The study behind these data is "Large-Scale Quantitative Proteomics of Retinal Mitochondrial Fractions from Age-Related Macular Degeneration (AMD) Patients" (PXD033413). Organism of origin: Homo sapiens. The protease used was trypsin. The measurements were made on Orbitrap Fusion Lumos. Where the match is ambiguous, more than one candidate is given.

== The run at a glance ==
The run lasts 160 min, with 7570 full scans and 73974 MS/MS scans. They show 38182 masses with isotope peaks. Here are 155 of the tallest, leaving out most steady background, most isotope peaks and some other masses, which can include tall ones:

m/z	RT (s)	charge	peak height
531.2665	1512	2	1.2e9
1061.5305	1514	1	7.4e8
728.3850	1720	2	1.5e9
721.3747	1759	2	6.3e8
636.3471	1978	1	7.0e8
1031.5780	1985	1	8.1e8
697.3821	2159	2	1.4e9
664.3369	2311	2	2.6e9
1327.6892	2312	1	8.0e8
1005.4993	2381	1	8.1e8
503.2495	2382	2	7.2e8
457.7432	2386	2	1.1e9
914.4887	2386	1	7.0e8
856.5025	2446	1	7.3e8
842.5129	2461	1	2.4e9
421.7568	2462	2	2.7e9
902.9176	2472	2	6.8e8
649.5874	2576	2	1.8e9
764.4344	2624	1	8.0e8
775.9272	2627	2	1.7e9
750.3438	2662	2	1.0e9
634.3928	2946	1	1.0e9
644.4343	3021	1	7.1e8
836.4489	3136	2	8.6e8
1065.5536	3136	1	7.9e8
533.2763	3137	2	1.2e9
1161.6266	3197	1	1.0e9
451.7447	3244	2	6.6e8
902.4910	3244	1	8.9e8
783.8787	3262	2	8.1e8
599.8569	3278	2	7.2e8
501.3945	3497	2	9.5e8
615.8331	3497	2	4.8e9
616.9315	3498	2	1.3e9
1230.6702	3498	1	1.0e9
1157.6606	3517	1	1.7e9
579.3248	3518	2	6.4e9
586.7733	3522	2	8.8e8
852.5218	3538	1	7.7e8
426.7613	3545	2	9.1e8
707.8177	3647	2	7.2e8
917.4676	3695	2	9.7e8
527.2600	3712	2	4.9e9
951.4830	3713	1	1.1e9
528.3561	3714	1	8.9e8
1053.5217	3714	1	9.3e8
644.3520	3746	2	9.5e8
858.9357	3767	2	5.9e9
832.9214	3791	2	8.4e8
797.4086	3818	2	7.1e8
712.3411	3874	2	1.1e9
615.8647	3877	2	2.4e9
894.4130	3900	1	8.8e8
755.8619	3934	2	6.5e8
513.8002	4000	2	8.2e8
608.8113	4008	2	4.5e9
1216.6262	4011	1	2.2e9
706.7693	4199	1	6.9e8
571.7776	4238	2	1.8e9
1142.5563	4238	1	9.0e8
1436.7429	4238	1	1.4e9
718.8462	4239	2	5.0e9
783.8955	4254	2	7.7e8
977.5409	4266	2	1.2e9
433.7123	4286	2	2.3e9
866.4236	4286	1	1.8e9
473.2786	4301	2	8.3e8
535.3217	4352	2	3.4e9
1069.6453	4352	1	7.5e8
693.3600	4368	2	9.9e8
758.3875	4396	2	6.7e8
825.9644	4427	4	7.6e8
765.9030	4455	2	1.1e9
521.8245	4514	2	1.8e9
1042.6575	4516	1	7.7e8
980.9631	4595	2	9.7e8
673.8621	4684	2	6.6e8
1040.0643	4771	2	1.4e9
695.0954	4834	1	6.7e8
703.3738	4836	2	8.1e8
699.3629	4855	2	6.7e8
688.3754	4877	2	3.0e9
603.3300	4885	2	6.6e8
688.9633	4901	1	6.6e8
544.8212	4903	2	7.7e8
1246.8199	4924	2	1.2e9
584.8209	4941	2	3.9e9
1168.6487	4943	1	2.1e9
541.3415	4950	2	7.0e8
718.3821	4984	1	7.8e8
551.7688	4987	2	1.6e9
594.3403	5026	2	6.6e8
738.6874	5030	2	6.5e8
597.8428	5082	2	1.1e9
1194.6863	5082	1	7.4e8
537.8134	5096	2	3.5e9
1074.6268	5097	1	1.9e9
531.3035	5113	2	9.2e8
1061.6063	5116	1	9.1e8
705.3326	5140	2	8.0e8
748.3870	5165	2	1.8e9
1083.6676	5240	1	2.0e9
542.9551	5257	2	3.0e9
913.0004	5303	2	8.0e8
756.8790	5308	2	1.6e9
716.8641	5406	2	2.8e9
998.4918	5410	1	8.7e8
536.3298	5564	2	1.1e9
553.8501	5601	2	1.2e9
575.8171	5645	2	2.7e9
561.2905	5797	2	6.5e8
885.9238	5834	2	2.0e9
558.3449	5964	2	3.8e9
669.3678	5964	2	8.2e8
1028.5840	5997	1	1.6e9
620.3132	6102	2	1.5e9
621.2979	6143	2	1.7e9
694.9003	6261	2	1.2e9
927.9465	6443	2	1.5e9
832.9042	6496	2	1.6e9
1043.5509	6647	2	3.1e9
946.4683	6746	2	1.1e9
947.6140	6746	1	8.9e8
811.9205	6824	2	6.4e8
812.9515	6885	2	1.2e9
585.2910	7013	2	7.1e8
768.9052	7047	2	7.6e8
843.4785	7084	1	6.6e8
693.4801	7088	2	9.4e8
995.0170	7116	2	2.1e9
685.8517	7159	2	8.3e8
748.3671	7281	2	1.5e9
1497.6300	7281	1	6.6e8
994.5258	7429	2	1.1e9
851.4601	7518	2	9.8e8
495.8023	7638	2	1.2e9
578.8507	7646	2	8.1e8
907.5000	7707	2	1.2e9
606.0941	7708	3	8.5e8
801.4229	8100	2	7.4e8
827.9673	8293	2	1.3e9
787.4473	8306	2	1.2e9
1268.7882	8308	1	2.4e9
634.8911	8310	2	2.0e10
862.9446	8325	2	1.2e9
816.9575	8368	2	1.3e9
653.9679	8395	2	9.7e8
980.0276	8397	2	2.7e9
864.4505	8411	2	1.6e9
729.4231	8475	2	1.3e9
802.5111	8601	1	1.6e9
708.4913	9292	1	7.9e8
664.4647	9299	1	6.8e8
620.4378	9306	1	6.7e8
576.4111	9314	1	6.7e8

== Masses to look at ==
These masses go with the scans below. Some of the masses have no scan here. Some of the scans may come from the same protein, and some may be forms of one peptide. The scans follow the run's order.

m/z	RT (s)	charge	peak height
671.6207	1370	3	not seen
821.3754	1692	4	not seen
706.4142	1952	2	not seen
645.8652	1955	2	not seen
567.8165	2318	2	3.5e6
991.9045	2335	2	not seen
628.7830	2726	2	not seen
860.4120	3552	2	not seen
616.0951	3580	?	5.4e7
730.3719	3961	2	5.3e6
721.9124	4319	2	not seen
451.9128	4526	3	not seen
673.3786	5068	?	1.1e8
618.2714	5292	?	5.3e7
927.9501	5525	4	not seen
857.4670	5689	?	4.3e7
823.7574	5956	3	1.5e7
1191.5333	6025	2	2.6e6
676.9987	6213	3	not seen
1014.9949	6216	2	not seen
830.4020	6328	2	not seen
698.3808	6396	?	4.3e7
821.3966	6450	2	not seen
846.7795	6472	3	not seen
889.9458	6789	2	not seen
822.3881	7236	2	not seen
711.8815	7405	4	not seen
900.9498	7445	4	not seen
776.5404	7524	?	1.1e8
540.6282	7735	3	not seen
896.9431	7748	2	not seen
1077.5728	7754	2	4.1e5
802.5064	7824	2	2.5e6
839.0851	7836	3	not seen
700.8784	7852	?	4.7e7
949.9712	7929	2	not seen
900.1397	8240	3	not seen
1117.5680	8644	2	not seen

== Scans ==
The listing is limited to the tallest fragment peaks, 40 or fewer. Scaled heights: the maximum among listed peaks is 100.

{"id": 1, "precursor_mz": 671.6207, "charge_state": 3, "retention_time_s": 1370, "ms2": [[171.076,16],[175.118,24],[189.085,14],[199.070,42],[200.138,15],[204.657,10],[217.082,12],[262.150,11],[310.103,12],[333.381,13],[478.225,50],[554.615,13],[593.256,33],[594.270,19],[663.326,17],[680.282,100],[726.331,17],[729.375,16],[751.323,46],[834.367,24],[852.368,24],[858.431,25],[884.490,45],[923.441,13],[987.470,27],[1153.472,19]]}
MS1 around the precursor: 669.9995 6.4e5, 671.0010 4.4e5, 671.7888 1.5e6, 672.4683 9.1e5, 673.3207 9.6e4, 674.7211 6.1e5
Labelled peaks: [(175.12, "y1"), (189.09, "a2"), (199.07, "b2-18"), (200.14, "internal-AK"), (217.08, "b2"), (262.15, "y2"), (478.23, "y4"), (593.26, "y5"), (680.28, "y6"), (726.33, "y14^2"), (751.32, "y7"), (834.37, "y16^2"), (852.37, "y8")]
Peptide: ESESEAKVDGETASDSESR, probability 0.99

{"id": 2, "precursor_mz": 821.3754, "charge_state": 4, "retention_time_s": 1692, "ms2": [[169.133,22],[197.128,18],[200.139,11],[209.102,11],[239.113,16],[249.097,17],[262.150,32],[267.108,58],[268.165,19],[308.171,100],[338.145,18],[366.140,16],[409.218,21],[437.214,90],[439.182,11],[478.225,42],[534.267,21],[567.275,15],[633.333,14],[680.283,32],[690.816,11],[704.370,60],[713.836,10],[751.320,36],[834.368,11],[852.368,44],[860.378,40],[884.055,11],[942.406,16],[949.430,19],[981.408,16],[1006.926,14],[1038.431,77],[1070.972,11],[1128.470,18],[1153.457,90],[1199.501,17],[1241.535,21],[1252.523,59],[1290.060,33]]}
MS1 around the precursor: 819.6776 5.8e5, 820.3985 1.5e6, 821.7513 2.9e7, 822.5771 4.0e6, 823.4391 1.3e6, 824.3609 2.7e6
Relative to scan 1, the neutral mass is about 1269.63 Da heavier. Shared peaks include scan 1's y2, y4, y6, y7, y8 and y16^2.
Labelled peaks: [(169.13, "internal-PV-28"), (197.13, "internal-PV"), (200.14, "internal-AK"), (209.10, "internal-AH"), (239.11, "internal-HE-28"), (249.10, "internal-HE-18"), (262.15, "y2"), (267.11, "internal-HE"), (268.17, "internal-PVA"), (308.17, "b3"), (338.15, "internal-AHE"), (409.22, "a4"), (437.21, "b4"), (439.18, "internal-PPED"), (478.23, "y4"), (534.27, "b5"), (567.28, "internal-PPEDK"), (633.33, "b6"), (680.28, "y6"), (690.82, "y13^2"), (704.37, "b7"), (751.32, "y7"), (834.37, "y16^2"), (852.37, "y8"), (860.38, "y24^3"), (884.06, "y25^3"), (942.41, "y18^2"), (949.43, "y27^3"), (981.41, "y9"), (1006.93, "y19^2"), (1038.43, "y10"), (1070.97, "y20^2"), (1153.46, "y11"), (1241.54, "y23^2"), (1252.52, "y12"), (1290.06, "y24^2")]
Peptide: VAHEPVAPPEDKESESEAKVDGETASDSESR, probability 0.99

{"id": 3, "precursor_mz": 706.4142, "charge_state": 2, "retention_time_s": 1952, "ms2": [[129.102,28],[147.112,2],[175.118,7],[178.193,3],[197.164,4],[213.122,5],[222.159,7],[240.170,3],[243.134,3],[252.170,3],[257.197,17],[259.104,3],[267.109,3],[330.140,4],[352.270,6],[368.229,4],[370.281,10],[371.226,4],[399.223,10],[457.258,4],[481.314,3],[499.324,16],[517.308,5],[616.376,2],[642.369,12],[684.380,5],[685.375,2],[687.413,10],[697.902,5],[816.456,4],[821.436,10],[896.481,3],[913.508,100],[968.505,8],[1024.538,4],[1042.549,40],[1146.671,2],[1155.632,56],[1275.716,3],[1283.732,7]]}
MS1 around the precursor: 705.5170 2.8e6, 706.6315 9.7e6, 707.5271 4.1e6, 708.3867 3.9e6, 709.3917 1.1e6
Labelled peaks: [(175.12, "y1"), (240.17, "b2-17"), (243.13, "internal-IE"), (257.20, "b2"), (352.27, "b3-18"), (370.28, "b3"), (371.23, "internal-KIE"), (457.26, "y8^2"), (481.31, "b4-18"), (499.32, "b4"), (517.31, "y4"), (616.38, "y5"), (642.37, "y11^2"), (687.41, "y6"), (697.90, "prec-17^2"), (816.46, "y7"), (896.48, "y8-17"), (913.51, "y8"), (1024.54, "y9-18"), (1042.55, "y9"), (1155.63, "y10"), (1283.73, "y11")]
Peptide: KKIEPEAVLQTR, probability 0.99

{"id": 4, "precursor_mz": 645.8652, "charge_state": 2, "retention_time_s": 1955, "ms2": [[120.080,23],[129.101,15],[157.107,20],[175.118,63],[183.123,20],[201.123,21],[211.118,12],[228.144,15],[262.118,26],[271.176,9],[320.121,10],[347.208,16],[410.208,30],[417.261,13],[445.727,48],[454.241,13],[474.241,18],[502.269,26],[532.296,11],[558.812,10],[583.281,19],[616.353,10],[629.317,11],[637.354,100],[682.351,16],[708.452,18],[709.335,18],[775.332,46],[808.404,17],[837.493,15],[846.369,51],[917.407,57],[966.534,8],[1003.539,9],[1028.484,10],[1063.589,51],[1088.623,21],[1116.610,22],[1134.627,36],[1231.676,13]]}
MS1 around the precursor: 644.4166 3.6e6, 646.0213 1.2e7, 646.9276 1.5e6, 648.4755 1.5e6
Labelled peaks: [(157.11, "y1-18"), (175.12, "y1"), (211.12, "b2-17"), (228.14, "b2"), (271.18, "y2-17"), (410.21, "b7^2"), (445.73, "b8^2"), (454.24, "b4"), (502.27, "b9^2"), (532.30, "y9^2"), (558.81, "b10^2"), (583.28, "b5"), (637.35, "prec-17^2"), (682.35, "b6"), (708.45, "y6"), (837.49, "y7"), (966.53, "y8"), (1003.54, "b9"), (1063.59, "y9"), (1088.62, "a10"), (1116.61, "b10"), (1134.63, "y10")]
Peptide: RAPEEVHALLR, probability 0.99

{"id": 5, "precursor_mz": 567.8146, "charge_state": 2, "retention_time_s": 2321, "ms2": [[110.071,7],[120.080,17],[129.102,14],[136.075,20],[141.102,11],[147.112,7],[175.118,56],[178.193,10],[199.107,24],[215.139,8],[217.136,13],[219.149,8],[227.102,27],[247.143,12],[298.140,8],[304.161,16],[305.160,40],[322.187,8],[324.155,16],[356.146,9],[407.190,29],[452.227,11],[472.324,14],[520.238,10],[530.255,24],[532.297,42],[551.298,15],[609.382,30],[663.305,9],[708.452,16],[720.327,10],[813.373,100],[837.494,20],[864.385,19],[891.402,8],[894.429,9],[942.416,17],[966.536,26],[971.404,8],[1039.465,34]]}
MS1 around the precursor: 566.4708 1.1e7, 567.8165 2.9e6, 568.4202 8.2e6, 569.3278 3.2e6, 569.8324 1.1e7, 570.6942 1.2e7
Compared with scan 4, this peptide measures about 156.10 Da lighter. Recurring here: scan 4's y1, y6, y7, y8 and y9^2. Moved by the same mass: scan 4's b4 to 298.14 (b3 here).
Labelled peaks: [(110.07, "immonium H"), (141.10, "a2"), (175.12, "y1"), (298.14, "b3"), (322.19, "internal-HAL"), (356.15, "internal-PEE"), (472.32, "y4"), (532.30, "y9^2"), (609.38, "y5"), (663.31, "b6"), (708.45, "y6"), (837.49, "y7"), (966.54, "y8")]
Peptide: APEEVHALLR, probability 0.99

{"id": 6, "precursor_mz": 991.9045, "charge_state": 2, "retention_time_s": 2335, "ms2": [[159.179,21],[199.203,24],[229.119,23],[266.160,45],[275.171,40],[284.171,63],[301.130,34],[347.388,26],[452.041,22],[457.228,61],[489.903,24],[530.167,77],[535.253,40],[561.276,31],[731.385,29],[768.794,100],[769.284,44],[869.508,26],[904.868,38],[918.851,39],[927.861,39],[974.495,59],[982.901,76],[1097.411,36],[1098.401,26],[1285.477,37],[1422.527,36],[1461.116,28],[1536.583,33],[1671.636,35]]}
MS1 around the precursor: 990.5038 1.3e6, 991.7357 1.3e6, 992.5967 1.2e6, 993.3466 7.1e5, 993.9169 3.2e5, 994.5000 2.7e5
Labelled peaks: [(266.16, "y2-18"), (284.17, "y2"), (301.13, "internal-YH"), (530.17, "b4"), (561.28, "y4"), (768.79, "b13^2"), (918.85, "b15^2"), (982.90, "prec-18^2"), (1097.41, "b9"), (1285.48, "b11"), (1422.53, "b12"), (1536.58, "b13")]
Peptide: C(+39.99)RDDSFFGETSHNYHK, probability 0.35

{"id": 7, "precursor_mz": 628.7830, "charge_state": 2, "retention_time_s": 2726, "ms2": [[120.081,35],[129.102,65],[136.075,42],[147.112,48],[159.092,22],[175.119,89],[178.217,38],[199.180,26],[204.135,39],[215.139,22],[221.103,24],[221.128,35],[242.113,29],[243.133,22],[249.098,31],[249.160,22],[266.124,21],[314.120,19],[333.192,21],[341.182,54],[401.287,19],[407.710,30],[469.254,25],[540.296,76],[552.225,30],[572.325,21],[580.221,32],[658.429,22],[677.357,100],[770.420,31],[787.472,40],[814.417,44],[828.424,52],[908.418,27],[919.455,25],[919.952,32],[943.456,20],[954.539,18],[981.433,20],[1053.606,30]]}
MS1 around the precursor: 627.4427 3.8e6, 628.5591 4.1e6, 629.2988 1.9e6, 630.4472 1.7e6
Labelled peaks: [(120.08, "immonium F"), (175.12, "y1"), (314.12, "b3"), (407.71, "y6^2"), (469.25, "y3"), (540.30, "y4"), (552.23, "a5"), (580.22, "b5"), (677.36, "y5"), (814.42, "y6"), (943.46, "y7")]
Peptide: C(+39.99)AVEHHAFFR, probability 0.70

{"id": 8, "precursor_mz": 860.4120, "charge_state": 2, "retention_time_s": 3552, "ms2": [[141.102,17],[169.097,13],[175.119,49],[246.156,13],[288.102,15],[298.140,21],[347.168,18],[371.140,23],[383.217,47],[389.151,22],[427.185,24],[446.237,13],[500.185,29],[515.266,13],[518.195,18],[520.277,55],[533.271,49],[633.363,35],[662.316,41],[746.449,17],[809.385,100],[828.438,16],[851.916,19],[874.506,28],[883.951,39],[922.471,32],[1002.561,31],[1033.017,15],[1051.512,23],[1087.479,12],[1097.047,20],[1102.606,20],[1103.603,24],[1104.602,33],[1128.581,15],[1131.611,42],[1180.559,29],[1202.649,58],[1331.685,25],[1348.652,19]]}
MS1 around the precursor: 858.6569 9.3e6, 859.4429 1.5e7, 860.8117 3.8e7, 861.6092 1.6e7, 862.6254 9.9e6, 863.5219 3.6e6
Labelled peaks: [(175.12, "y1"), (246.16, "y2"), (288.10, "b2"), (371.14, "b3-18"), (383.22, "y3"), (389.15, "b3"), (500.19, "b4-18"), (518.20, "b4"), (520.28, "y4"), (633.36, "y5"), (746.45, "y6"), (851.92, "prec-17^2"), (874.51, "y7"), (1002.56, "y8"), (1087.48, "b9"), (1131.61, "y9"), (1202.65, "y10"), (1331.69, "y11")]
Peptide: (+42.01)-MNTEAEQQLLHHAR, probability 0.99

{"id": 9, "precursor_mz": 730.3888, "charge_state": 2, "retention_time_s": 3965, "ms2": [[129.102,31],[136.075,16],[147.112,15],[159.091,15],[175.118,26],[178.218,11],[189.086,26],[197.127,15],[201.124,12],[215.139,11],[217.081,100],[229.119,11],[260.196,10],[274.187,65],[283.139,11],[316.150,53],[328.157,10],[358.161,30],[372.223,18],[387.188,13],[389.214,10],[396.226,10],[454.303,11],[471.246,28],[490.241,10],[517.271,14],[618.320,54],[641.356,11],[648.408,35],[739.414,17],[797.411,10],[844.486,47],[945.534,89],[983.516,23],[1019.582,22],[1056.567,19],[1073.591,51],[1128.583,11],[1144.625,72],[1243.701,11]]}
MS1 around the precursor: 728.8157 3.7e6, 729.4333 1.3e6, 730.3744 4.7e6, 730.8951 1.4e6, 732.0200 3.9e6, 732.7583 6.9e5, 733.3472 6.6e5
Labelled peaks: [(175.12, "y1"), (189.09, "a2"), (197.13, "internal-TL-18"), (201.12, "internal-EV-28"), (215.14, "internal-TL"), (217.08, "b2"), (229.12, "internal-EV"), (274.19, "y2"), (316.15, "b3"), (387.19, "b4"), (389.21, "y3"), (517.27, "y4"), (618.32, "y5"), (844.49, "y7"), (945.53, "y8"), (1056.57, "y9-17"), (1073.59, "y9"), (1144.63, "y10"), (1243.70, "y11")]
Peptide: SEVAQTLLTQDVR, probability 0.99

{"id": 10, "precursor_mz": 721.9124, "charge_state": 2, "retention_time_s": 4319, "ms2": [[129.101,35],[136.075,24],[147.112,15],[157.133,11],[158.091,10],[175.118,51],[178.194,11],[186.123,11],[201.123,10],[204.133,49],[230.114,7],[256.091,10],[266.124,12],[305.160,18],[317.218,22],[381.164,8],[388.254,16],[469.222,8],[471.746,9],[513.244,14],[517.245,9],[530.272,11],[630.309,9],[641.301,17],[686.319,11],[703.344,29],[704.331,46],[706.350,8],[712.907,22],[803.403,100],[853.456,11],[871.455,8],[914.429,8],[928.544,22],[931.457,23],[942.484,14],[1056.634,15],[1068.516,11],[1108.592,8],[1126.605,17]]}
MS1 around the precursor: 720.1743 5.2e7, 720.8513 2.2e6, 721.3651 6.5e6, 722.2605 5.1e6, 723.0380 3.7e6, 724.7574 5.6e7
Labelled peaks: [(129.10, "y1-18"), (147.11, "y1"), (186.12, "y2-18"), (204.13, "y2"), (256.09, "b3-18"), (317.22, "y3"), (388.25, "y4"), (471.75, "b9^2"), (630.31, "b6"), (712.91, "prec-18^2"), (871.46, "b8"), (928.54, "y9"), (942.48, "b9"), (1056.63, "y10"), (1108.59, "b11-18"), (1126.61, "b11")]
Peptide: EGSLKDQLALAIGK, probability 0.99

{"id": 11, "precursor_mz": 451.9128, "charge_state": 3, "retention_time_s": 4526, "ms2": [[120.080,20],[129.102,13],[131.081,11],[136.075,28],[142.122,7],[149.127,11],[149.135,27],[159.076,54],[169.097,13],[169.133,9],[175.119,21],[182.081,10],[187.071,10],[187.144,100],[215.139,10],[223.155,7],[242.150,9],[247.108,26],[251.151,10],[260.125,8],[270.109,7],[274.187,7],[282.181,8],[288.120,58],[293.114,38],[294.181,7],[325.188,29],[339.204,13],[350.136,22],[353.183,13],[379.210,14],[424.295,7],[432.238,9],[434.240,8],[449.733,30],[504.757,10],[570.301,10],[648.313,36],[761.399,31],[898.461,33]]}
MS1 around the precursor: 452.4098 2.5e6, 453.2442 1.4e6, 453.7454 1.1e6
Labelled peaks: [(175.12, "y1"), (187.14, "a2"), (215.14, "b2"), (270.11, "internal-SEA-18"), (288.12, "internal-SEA"), (379.21, "internal-LQH"), (432.24, "y3"), (449.73, "y7^2"), (504.76, "y8-18^2"), (570.30, "y9^2"), (648.31, "y5"), (761.40, "y6"), (898.46, "y7")]
Peptide: TILQHLSEAWR, probability 0.99

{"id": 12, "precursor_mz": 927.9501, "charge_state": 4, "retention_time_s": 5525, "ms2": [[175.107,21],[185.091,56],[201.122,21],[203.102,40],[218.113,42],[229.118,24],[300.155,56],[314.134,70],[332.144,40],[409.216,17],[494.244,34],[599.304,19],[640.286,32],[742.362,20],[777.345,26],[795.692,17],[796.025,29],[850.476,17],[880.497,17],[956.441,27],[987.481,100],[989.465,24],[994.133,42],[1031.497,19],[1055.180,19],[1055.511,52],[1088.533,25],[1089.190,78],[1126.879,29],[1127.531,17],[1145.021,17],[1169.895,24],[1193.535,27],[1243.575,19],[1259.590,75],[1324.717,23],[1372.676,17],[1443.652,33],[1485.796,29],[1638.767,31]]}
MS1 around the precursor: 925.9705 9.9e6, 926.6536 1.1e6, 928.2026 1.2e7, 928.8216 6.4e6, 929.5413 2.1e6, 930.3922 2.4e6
Labelled peaks: [(175.11, "a2"), (185.09, "b2-18"), (203.10, "b2"), (314.13, "b3-18"), (332.14, "b3"), (409.22, "y3"), (494.24, "y8^2"), (599.30, "b6-18"), (640.29, "y5"), (742.36, "y13-17^2"), (777.35, "y6"), (795.69, "y21^3"), (796.03, "y21^3 13C"), (987.48, "y8"), (1031.50, "y27^3"), (1055.18, "y28^3"), (1055.51, "y28^3 13C"), (1088.53, "y9"), (1259.59, "y11"), (1324.72, "b12"), (1372.68, "y12")]
Peptide: TTELTALLNRPNPPDVNC(+57.02)SDQLGNTPLHC(+57.02)AAYR, probability 0.90

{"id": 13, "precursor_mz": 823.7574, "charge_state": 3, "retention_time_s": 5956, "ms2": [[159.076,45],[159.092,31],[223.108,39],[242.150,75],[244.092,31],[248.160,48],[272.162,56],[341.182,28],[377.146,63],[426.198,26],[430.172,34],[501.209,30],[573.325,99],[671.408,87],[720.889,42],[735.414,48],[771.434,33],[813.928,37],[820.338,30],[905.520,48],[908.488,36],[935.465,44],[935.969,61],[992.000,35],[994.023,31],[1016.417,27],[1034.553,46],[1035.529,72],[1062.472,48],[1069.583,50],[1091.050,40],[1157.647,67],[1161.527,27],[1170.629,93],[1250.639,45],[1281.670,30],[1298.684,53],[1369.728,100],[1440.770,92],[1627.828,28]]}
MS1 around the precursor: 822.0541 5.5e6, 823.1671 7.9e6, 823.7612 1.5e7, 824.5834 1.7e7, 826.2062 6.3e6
Labelled peaks: [(159.08, "b2"), (159.09, "immonium W"), (242.15, "internal-LQ"), (244.09, "internal-NE"), (248.16, "y2"), (272.16, "b3"), (430.17, "internal-NEW"), (501.21, "internal-NEWA"), (573.33, "y5"), (720.89, "y14^2"), (813.93, "y15^2"), (935.47, "y17^2"), (935.97, "y17^2 13C"), (992.00, "y18^2"), (1035.53, "y19^2"), (1069.58, "y10"), (1091.05, "y20-17^2"), (1170.63, "y11"), (1281.67, "y12-17"), (1298.68, "y12"), (1369.73, "y13"), (1440.77, "y14")]
Peptide: SALQSINEWAAQTTD(-18.01)GKLPEVTK, probability 0.60 / SALQSINEWAAQTT(-18.01)DGKLPEVTK, probability 0.25

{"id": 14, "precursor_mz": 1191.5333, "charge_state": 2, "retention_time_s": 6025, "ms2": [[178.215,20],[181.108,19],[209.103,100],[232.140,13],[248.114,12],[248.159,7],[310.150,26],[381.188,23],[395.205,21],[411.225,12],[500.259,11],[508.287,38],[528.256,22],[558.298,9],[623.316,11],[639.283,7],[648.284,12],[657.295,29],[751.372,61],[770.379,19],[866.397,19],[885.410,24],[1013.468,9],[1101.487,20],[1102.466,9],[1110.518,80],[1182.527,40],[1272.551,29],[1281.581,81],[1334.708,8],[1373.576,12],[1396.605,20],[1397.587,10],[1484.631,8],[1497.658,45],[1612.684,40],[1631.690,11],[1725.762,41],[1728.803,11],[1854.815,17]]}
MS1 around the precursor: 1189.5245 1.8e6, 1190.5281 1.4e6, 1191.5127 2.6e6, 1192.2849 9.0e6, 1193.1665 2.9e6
Labelled peaks: [(181.11, "a2"), (209.10, "b2"), (232.14, "y2"), (310.15, "b3"), (381.19, "b4"), (395.21, "y3"), (500.26, "a5"), (508.29, "y4"), (528.26, "b5"), (623.32, "y5"), (639.28, "b6-18"), (657.30, "b6"), (751.37, "y6"), (770.38, "b7"), (866.40, "y7"), (885.41, "b8"), (1013.47, "y8"), (1101.49, "b10"), (1110.52, "y9"), (1182.53, "prec-18^2"), (1272.55, "b12"), (1281.58, "y11"), (1396.61, "y12"), (1497.66, "y13"), (1612.68, "y14"), (1631.69, "b15"), (1725.76, "y15"), (1854.82, "y16")]
Peptide: HATAFELDTDGNPFDQDIYGR, probability 0.99

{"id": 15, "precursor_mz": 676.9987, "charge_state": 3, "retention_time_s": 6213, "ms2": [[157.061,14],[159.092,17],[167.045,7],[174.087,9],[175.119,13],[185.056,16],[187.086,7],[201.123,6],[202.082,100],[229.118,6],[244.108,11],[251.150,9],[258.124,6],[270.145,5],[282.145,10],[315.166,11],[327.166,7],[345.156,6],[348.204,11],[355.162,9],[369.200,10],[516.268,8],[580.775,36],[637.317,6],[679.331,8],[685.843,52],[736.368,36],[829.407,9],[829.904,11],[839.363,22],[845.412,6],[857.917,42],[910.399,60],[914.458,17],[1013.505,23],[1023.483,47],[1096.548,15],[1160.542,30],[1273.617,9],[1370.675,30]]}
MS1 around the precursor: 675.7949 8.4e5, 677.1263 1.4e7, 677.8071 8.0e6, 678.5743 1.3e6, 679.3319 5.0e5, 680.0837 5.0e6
Labelled peaks: [(159.09, "immonium W"), (174.09, "a2"), (175.12, "y1"), (185.06, "b2-17"), (202.08, "b2"), (244.11, "internal-GW"), (251.15, "internal-LH"), (315.17, "b3"), (345.16, "internal-GWT"), (348.20, "internal-PLH"), (355.16, "b4-17"), (369.20, "y3"), (516.27, "y4"), (580.78, "y9^2"), (637.32, "y10^2"), (679.33, "y5"), (685.84, "y11^2"), (736.37, "y12^2"), (829.41, "y13^2"), (829.90, "y13^2 13C"), (839.36, "y6"), (857.92, "y14^2"), (910.40, "y7"), (914.46, "y15^2"), (1023.48, "y8"), (1160.54, "y9"), (1273.62, "y10"), (1370.68, "y11")]
Peptide: SNLGWTPLHLAC(+57.02)YFGHR, probability 0.99

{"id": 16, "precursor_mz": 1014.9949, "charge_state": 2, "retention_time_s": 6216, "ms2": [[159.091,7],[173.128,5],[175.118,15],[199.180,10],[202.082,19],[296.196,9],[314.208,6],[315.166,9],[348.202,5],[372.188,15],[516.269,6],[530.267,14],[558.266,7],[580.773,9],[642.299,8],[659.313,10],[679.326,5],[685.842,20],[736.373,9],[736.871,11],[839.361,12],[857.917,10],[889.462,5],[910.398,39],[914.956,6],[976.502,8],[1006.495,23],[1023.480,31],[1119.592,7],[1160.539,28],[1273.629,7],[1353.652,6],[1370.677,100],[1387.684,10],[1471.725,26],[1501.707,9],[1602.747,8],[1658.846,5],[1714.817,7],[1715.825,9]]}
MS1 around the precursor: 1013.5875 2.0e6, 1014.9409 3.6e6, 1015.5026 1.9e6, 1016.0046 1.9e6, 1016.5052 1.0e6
The same neutral mass as scan 15, at another charge and at about the same time. Recurring here: scan 15's y8, y9, y9^2, y10, y11, y11^2, y12^2 and y14^2.
Labelled peaks: [(159.09, "immonium W"), (175.12, "y1"), (202.08, "b2"), (315.17, "b3"), (348.20, "internal-PLH"), (372.19, "b4"), (516.27, "y4"), (558.27, "b5"), (580.77, "y9^2"), (659.31, "b6"), (679.33, "y5"), (685.84, "y11^2"), (736.37, "y12^2"), (736.87, "y12^2 13C"), (839.36, "y6"), (857.92, "y14^2"), (910.40, "y7"), (1023.48, "y8"), (1119.59, "b10"), (1160.54, "y9"), (1273.63, "y10"), (1353.65, "y11-17"), (1370.68, "y11"), (1471.73, "y12"), (1714.82, "y14"), (1715.83, "y14 13C")]
Peptide: SNLGWTPLHLAC(+57.02)YFGHR, probability 0.99

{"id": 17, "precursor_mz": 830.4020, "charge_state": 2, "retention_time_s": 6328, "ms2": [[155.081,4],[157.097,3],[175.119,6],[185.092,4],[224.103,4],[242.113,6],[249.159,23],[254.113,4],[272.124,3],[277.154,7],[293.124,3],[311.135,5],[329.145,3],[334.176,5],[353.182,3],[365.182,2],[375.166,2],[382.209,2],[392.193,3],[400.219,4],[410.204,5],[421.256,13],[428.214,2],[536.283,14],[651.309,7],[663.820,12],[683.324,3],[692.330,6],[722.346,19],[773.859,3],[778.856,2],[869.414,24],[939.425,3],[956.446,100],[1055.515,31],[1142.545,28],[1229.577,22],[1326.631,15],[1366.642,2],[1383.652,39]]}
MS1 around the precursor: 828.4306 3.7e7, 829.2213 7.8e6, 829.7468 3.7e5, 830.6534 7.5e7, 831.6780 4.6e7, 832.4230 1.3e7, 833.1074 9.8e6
Labelled peaks: [(155.08, "internal-GP"), (157.10, "internal-PS-28"), (175.12, "y1"), (185.09, "internal-PS"), (224.10, "internal-GPS-18"), (242.11, "internal-GPS"), (249.16, "a2"), (254.11, "internal-PSS-18"), (272.12, "internal-PSS"), (277.15, "b2"), (329.15, "internal-GPSS"), (334.18, "b3"), (421.26, "y3"), (536.28, "y4"), (651.31, "y5"), (663.82, "y12^2"), (683.32, "y13-18^2"), (692.33, "y13^2"), (722.35, "y6"), (773.86, "y14^2"), (869.41, "y7"), (939.43, "y8-17"), (956.45, "y8"), (1055.52, "y9"), (1142.55, "y10"), (1229.58, "y11"), (1326.63, "y12"), (1383.65, "y13")]
Peptide: LYGPSSVSFADDFVR, probability 0.99

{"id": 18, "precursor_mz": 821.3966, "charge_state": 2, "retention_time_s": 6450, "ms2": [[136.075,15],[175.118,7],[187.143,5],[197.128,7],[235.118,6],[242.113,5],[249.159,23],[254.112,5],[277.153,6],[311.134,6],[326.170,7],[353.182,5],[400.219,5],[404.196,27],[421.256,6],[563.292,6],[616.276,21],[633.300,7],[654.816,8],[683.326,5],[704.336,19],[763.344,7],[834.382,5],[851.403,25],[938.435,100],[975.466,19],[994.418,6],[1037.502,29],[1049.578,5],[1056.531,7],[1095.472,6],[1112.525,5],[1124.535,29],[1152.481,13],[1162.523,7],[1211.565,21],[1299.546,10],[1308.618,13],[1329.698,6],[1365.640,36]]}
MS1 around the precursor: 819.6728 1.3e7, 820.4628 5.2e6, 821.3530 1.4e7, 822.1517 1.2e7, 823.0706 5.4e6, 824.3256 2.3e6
Labelled peaks: [(136.08, "immonium Y"), (175.12, "y1"), (242.11, "internal-GPS"), (249.16, "a2"), (277.15, "b2"), (421.26, "y3"), (616.28, "y5-17"), (633.30, "y5"), (654.82, "y12^2"), (683.33, "y13^2"), (704.34, "y6"), (834.38, "y7-17"), (851.40, "y7"), (938.44, "y8"), (1037.50, "y9"), (1124.54, "b11"), (1211.57, "y11"), (1308.62, "y12"), (1365.64, "y13")]
Peptide: LYGPSSVSFADD(-18.01)FVR, probability 0.45 / LYGPSSVSFAD(-18.01)DFVR, probability 0.45

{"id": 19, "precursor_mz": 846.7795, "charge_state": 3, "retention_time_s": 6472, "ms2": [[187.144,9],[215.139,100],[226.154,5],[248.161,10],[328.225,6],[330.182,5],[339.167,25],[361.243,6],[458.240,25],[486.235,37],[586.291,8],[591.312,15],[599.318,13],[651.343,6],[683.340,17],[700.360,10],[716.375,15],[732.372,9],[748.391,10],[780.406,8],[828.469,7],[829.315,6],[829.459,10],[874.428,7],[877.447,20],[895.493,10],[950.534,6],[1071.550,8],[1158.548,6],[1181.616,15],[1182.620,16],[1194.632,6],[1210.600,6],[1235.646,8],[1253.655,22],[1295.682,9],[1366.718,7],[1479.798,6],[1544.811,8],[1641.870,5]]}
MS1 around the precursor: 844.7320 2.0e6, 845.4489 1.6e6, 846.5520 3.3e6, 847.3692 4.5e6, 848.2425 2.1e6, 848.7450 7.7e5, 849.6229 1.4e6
Labelled peaks: [(187.14, "a2"), (215.14, "b2"), (328.23, "b3"), (748.39, "b12^2"), (1544.81, "y11")]
Peptide: TILQHLSEAWRC(+57.02)WKANIPWK at M+1, probability 0.40

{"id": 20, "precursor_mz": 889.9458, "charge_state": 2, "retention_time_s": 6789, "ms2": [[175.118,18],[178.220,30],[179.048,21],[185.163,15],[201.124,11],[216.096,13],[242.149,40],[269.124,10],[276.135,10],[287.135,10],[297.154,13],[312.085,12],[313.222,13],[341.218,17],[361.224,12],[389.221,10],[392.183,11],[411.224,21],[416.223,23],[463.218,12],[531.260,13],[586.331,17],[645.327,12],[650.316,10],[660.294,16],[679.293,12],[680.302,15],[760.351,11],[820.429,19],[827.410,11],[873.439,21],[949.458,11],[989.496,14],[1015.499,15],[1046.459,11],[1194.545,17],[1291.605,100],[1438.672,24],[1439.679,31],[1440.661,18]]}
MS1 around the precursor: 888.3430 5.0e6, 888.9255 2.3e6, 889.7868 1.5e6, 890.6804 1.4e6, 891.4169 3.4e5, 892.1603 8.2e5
Labelled peaks: [(175.12, "y1"), (242.15, "b3"), (313.22, "a4"), (341.22, "b4"), (416.22, "y4"), (586.33, "y6"), (820.43, "y8"), (949.46, "y9"), (1194.55, "y11"), (1291.61, "y12"), (1438.67, "y13"), (1439.68, "y13 13C")]
Peptide: AGLVFPNMEAYAVSPGR, probability 0.99

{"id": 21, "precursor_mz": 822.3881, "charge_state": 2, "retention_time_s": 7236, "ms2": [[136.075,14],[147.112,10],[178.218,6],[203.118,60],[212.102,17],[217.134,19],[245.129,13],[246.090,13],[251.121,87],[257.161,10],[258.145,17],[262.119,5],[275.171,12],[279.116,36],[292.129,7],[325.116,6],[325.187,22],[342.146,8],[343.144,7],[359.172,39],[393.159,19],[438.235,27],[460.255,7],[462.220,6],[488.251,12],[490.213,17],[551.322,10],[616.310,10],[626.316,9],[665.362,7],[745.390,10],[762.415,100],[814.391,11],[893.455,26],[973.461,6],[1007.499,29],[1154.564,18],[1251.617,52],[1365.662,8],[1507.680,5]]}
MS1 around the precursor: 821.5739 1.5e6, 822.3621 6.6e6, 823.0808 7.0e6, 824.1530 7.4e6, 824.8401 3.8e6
Labelled peaks: [(136.08, "immonium Y"), (147.11, "y1"), (212.10, "internal-NP"), (217.13, "internal-PF-28"), (245.13, "internal-PF"), (246.09, "internal-MN"), (251.12, "a2"), (257.16, "y2-18"), (258.15, "y2-17"), (262.12, "internal-FN"), (275.17, "y2"), (279.12, "b2"), (292.13, "internal-YQ"), (325.19, "internal-PNL"), (343.14, "internal-MNP"), (359.17, "internal-NPF"), (393.16, "b3"), (438.24, "y3"), (462.22, "a4"), (488.25, "internal-PNLY"), (490.21, "b4"), (551.32, "y4"), (616.31, "internal-PNLYQ"), (626.32, "y10^2"), (665.36, "y5"), (745.39, "y6-17"), (762.42, "y6"), (893.46, "y7"), (1007.50, "y8"), (1154.56, "y9"), (1251.62, "y10"), (1365.66, "y11")]
Peptide: FMNPFNMPNLYQK, probability 0.99

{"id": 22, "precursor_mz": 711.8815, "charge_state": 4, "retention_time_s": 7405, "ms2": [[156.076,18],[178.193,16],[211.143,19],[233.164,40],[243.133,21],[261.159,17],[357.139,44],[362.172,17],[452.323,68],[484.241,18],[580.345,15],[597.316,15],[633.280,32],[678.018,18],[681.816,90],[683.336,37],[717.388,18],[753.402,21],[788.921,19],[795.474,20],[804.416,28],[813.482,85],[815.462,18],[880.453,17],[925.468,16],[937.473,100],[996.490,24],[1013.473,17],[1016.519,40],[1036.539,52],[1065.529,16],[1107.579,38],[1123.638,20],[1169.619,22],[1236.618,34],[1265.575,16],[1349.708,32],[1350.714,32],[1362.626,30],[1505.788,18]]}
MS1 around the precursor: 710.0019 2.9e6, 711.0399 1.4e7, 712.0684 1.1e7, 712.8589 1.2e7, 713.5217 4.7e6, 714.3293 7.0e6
Labelled peaks: [(211.14, "internal-PL"), (243.13, "internal-IE"), (357.14, "internal-PGSD"), (362.17, "internal-PYT"), (452.32, "b4"), (580.35, "y5"), (678.02, "y21^3"), (753.40, "y15^2"), (788.92, "y16^2"), (795.47, "b7-18"), (813.48, "b7"), (880.45, "y8"), (937.47, "y9"), (1016.52, "y21^2"), (1036.54, "y10"), (1107.58, "y11"), (1169.62, "b11"), (1236.62, "y12"), (1349.71, "y13"), (1350.71, "y13 13C"), (1505.79, "y15")]
Peptide: KPLLPYTPGSDVAGVIEAVGDNASAFKK, probability 0.90

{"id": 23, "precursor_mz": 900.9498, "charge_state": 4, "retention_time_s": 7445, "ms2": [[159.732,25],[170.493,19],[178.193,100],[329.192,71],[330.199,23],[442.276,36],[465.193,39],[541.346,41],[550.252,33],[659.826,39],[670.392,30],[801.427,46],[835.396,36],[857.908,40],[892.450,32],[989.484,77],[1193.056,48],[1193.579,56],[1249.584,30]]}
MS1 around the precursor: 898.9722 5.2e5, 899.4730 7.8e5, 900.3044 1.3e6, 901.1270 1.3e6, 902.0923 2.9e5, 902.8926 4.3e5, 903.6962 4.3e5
Labelled peaks: [(329.19, "y3"), (442.28, "y4"), (541.35, "y5"), (550.25, "b5"), (659.83, "b12^2"), (670.39, "y6"), (801.43, "y7"), (989.48, "y9"), (1193.06, "b22^2")]
Peptide: GAHHFPPSQPYVVVSNHQSSLDLLGMMEVLPGR at M+1, probability 0.85

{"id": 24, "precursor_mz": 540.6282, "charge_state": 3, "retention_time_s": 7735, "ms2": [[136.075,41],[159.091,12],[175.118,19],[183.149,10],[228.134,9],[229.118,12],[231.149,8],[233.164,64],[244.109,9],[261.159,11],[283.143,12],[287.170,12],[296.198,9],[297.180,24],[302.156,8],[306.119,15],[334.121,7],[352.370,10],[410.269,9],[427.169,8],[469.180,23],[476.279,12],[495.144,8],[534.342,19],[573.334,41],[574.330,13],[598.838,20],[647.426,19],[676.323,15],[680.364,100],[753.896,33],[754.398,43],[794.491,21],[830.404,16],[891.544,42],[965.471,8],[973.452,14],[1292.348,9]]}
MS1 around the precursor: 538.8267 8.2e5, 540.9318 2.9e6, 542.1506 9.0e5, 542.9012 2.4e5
Labelled peaks: [(136.08, "immonium Y"), (175.12, "y1"), (233.16, "a2"), (261.16, "b2"), (306.12, "internal-AD(-18.01)H"), (469.18, "internal-YAD(-18.01)H"), (534.34, "y4"), (598.84, "y10^2"), (647.43, "y5"), (680.36, "y11^2"), (753.90, "y12^2"), (754.40, "y12^2 13C"), (794.49, "y6"), (891.54, "y7"), (973.45, "b8")]
Peptide: LFYAD(-18.01)HPFIFLVR, probability 0.85

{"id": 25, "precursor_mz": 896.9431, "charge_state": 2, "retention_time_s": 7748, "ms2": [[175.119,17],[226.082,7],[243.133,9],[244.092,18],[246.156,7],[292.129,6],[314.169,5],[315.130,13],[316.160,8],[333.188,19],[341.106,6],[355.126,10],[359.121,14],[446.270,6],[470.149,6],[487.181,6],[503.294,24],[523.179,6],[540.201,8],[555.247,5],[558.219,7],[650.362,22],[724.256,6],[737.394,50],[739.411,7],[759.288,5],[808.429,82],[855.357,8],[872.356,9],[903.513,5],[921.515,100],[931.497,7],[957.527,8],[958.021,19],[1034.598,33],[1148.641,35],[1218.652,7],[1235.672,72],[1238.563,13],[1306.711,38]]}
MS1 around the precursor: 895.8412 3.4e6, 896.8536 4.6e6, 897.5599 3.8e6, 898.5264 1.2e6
Labelled peaks: [(175.12, "y1"), (226.08, "b3-18"), (244.09, "b3"), (246.16, "y2"), (292.13, "internal-SFG"), (315.13, "internal-ADQ"), (316.16, "y3-17"), (333.19, "y3"), (341.11, "b4-18"), (359.12, "b4"), (446.27, "y4"), (470.15, "b5-17"), (487.18, "b5"), (503.29, "y5"), (540.20, "b6-18"), (558.22, "b6"), (650.36, "y6"), (737.39, "y7"), (759.29, "b8"), (808.43, "y8"), (921.52, "y9"), (1034.60, "y10"), (1148.64, "y11"), (1218.65, "y12-17"), (1235.67, "y12"), (1306.71, "y13")]
Peptide: GDADQASNILASFGLSAR, probability 0.99

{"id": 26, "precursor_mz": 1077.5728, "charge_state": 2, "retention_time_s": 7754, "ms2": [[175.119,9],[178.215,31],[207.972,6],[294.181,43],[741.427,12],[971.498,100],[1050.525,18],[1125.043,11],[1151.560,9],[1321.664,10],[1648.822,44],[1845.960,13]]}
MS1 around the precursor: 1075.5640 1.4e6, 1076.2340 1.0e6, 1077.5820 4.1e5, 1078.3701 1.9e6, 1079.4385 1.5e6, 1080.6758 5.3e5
Labelled peaks: [(175.12, "y1"), (294.18, "internal-PPV"), (741.43, "y7"), (971.50, "y19^2"), (1050.53, "y10"), (1151.56, "y11"), (1321.66, "y13"), (1648.82, "y16")]
Peptide: VLPPVPTEGLTPD(-18.01)DVPALADR, probability 0.20 / VLPPVPTEGLTPDD(-18.01)VPALADR, probability 0.20

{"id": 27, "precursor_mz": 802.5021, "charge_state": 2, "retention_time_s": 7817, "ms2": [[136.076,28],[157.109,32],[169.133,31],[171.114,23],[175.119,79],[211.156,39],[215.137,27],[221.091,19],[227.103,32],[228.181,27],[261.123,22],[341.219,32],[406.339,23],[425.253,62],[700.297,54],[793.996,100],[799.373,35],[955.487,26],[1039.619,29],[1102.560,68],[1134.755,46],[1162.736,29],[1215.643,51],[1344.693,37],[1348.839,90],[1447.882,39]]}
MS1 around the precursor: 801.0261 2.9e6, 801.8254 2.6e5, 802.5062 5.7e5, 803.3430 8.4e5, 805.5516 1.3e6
Labelled peaks: [(157.11, "y1-18"), (171.11, "internal-LG"), (175.12, "y1"), (228.18, "a2"), (341.22, "internal-LLN"), (425.25, "y4-17"), (794.00, "prec-17^2"), (1039.62, "y10"), (1162.74, "b11"), (1348.84, "y13"), (1447.88, "y14")]
Peptide: RVPVLGSLLNLPGIR, probability 0.90

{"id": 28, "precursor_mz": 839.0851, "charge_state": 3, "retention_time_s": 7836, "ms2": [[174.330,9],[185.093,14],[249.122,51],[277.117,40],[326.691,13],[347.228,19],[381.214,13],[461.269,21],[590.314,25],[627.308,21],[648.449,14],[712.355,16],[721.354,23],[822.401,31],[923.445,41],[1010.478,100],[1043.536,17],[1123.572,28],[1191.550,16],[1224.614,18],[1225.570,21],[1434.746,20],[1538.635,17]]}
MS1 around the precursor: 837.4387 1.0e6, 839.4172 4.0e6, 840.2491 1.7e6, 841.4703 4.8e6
Labelled peaks: [(185.09, "internal-PS"), (249.12, "a2"), (277.12, "b2"), (347.23, "y3"), (461.27, "y4"), (590.31, "y5"), (721.35, "y6"), (822.40, "y7"), (923.45, "y8"), (1010.48, "y9"), (1043.54, "b10-18"), (1123.57, "y10"), (1224.61, "y11")]
Peptide: EFIATTPSITTETISTTMENSLK, probability 0.90

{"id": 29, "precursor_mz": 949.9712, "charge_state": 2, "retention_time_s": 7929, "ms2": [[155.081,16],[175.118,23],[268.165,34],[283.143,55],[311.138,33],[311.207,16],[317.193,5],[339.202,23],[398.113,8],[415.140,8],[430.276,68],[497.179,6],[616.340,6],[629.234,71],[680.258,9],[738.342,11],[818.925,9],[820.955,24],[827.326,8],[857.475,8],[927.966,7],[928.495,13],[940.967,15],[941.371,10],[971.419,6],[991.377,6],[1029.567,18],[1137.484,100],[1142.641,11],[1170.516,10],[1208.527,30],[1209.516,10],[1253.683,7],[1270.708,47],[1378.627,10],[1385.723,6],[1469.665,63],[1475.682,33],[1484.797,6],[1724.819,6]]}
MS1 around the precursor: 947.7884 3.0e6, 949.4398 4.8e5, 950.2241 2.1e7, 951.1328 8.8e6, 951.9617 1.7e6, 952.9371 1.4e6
Labelled peaks: [(175.12, "y1"), (317.19, "y3"), (398.11, "b3-17"), (415.14, "b3"), (430.28, "y4"), (497.18, "b4-17"), (616.34, "y6"), (629.23, "b5"), (820.96, "y15^2"), (857.48, "y8"), (940.97, "prec-18^2"), (971.42, "b8"), (1029.57, "y10"), (1142.64, "y11"), (1170.52, "b10"), (1253.68, "y12-17"), (1270.71, "y12"), (1385.72, "y13"), (1469.67, "b13"), (1484.80, "y14"), (1724.82, "b16")]
Peptide: C(+39.99)DRVDQLTAQLADLAAR, probability 0.75

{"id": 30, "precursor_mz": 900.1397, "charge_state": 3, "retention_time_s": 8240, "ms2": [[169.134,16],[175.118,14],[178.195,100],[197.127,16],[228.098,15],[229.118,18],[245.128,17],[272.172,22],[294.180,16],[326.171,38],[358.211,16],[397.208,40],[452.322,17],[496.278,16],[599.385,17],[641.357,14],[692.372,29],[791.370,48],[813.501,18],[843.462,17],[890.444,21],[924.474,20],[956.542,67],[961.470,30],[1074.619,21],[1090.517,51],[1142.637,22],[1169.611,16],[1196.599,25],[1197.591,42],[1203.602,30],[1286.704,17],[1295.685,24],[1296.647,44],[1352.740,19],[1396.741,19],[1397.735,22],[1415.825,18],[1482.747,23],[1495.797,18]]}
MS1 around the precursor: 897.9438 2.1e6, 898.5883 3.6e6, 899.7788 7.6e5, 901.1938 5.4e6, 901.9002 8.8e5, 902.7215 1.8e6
Labelled peaks: [(294.18, "y2"), (452.32, "b4"), (791.37, "y8"), (813.50, "b7"), (890.44, "y9"), (961.47, "y10"), (1090.52, "y11"), (1169.61, "b11"), (1203.60, "y12"), (1396.74, "b14"), (1397.74, "b14 13C"), (1495.80, "b15")]
Peptide: KPLLPYTPGSDVAGVIEAVGD(-18.01)NASAFK, probability 0.30 / KPLLPYTPGSDVAGVIEAVGDNAS(-18.01)AFK, probability 0.05

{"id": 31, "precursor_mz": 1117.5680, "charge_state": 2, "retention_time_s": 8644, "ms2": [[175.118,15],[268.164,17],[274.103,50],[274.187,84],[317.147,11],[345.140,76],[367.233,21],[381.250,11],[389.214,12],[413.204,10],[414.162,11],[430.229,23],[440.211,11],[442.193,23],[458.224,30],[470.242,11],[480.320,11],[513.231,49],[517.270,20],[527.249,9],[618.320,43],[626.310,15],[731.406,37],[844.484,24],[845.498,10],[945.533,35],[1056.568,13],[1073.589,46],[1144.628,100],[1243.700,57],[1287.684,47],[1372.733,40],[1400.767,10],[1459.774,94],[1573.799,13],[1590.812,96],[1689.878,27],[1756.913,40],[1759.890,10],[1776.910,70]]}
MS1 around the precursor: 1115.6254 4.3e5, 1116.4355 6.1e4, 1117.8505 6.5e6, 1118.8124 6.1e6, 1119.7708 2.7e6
Compared with scan 9, this peptide measures about 774.36 Da heavier. Shared peaks include that scan's y3, y4, y5, y7, y8, y9, y10 and y11.
Labelled peaks: [(175.12, "y1"), (274.10, "b3"), (274.19, "y2"), (317.15, "a4"), (345.14, "b4"), (389.21, "y3"), (430.23, "a5"), (440.21, "b5-18"), (458.22, "b5"), (517.27, "y4"), (527.25, "b6-18"), (618.32, "y5"), (626.31, "b7-18"), (731.41, "y6"), (844.48, "y7"), (945.53, "y8"), (1056.57, "y9-17"), (1073.59, "y9"), (1144.63, "y10"), (1243.70, "y11"), (1372.73, "y12"), (1459.77, "y13"), (1573.80, "y14-17"), (1590.81, "y14"), (1689.88, "y15"), (1759.89, "y16-17"), (1776.91, "y16")]
Peptide: TGDAISVMSEVAQTLLTQDVR, probability 0.99

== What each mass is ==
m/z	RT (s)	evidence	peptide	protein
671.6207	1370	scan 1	ESESEAKVDGETASDSESR	CDS2
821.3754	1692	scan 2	VAHEPVAPPEDKESESEAKVDGETASDSESR	CDS2
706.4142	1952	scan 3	KKIEPEAVLQTR	EPB41L1
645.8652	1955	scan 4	RAPEEVHALLR	DPY19L3
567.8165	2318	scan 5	APEEVHALLR	DPY19L3
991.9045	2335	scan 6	C(+39.99)RDDSFFGETSHNYHK (only a guess)	MATR3, if the peptide is right
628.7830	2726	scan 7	C(+39.99)AVEHHAFFR (uncertain)	EPB41L5 (or a close relative), if the peptide is right
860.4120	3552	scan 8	(+42.01)-MNTEAEQQLLHHAR	OSBPL1A
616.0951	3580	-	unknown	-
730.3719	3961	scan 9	SEVAQTLLTQDVR	AGPAT1
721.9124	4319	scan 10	EGSLKDQLALAIGK	TSFM
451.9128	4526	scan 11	TILQHLSEAWR	PRPF8
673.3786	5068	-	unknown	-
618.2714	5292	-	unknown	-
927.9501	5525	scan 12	TTELTALLNRPNPPDVNC(+57.02)SDQLGNTPLHC(+57.02)AAYR	OSBPL1A
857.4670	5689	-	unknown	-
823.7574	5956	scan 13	SALQSINEWAAQTTD(-18.01)GKLPEVTK (site uncertain)	SERPINH1
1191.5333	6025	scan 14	HATAFELDTDGNPFDQDIYGR	SERPINH1
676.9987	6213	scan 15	SNLGWTPLHLAC(+57.02)YFGHR	OSBPL1A
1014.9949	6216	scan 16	SNLGWTPLHLAC(+57.02)YFGHR	OSBPL1A
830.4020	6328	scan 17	LYGPSSVSFADDFVR	SERPINH1
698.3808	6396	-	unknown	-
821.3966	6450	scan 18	LYGPSSVSFADD(-18.01)FVR (site uncertain)	SERPINH1
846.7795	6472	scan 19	TILQHLSEAWRC(+57.02)WKANIPWK at M+1 (only a guess)	PRPF8, if the peptide is right
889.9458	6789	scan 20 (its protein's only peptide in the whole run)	AGLVFPNMEAYAVSPGR	ST6GALNAC6 (rests on one peptide)
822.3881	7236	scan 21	FMNPFNMPNLYQK	STIP1
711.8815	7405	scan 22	KPLLPYTPGSDVAGVIEAVGDNASAFKK	CRYZ
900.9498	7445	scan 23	GAHHFPPSQPYVVVSNHQSSLDLLGMMEVLPGR at M+1	AGPAT1
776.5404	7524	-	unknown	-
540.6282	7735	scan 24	LFYAD(-18.01)HPFIFLVR	SERPINH1
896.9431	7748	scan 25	GDADQASNILASFGLSAR	MATR3
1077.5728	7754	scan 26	VLPPVPTEGLTPD(-18.01)DVPALADR (only a guess)	AGPAT1, if the peptide is right
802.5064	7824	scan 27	RVPVLGSLLNLPGIR	GOLT1B
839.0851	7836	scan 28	EFIATTPSITTETISTTMENSLK	EPB41L1
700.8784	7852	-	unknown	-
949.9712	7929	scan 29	C(+39.99)DRVDQLTAQLADLAAR (uncertain)	VCL, if the peptide is right
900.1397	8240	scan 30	KPLLPYTPGSDVAGVIEAVGD(-18.01)NASAFK (only a guess)	CRYZ, if the peptide is right
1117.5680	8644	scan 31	TGDAISVMSEVAQTLLTQDVR	AGPAT1

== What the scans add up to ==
- Scans 1 and 2: 2 peptides of Phosphatidate cytidylyltransferase 2 (CDS2, O95674). These scans cover residues 8-38 of its 445 residues.
- Scans 3 and 28: 2 peptides of Band 4.1-like protein 1 (EPB41L1, Q9H4G0). These scans cover residues 709-720 and 739-761 of its 881 residues.
- Scans 4 and 5: 2 peptides of Protein C-mannosyl-transferase DPY19L3 (DPY19L3, Q6ZPD9). These scans cover residues 618-628 of its 716 residues.
- Scans 8, 12, 15 and 16: 3 peptides of Oxysterol-binding protein-related protein 1 (OSBPL1A, Q9BXW6). These scans cover residues 1-14, 45-61 and 154-186 of its 950 residues.
- Scans 9, 23 and 31: 3 peptides of 1-acyl-sn-glycerol-3-phosphate acyltransferase alpha (AGPAT1, Q99943). These scans cover residues 88-120 and 152-172 of its 283 residues. Scan 26 may belong here too.
- Scans 13, 14, 17, 18 and 24: 4 peptides of Serpin H1 (SERPINH1, P50454). These scans cover residues 134-148, 168-190, 353-373 and 381-393 of its 418 residues.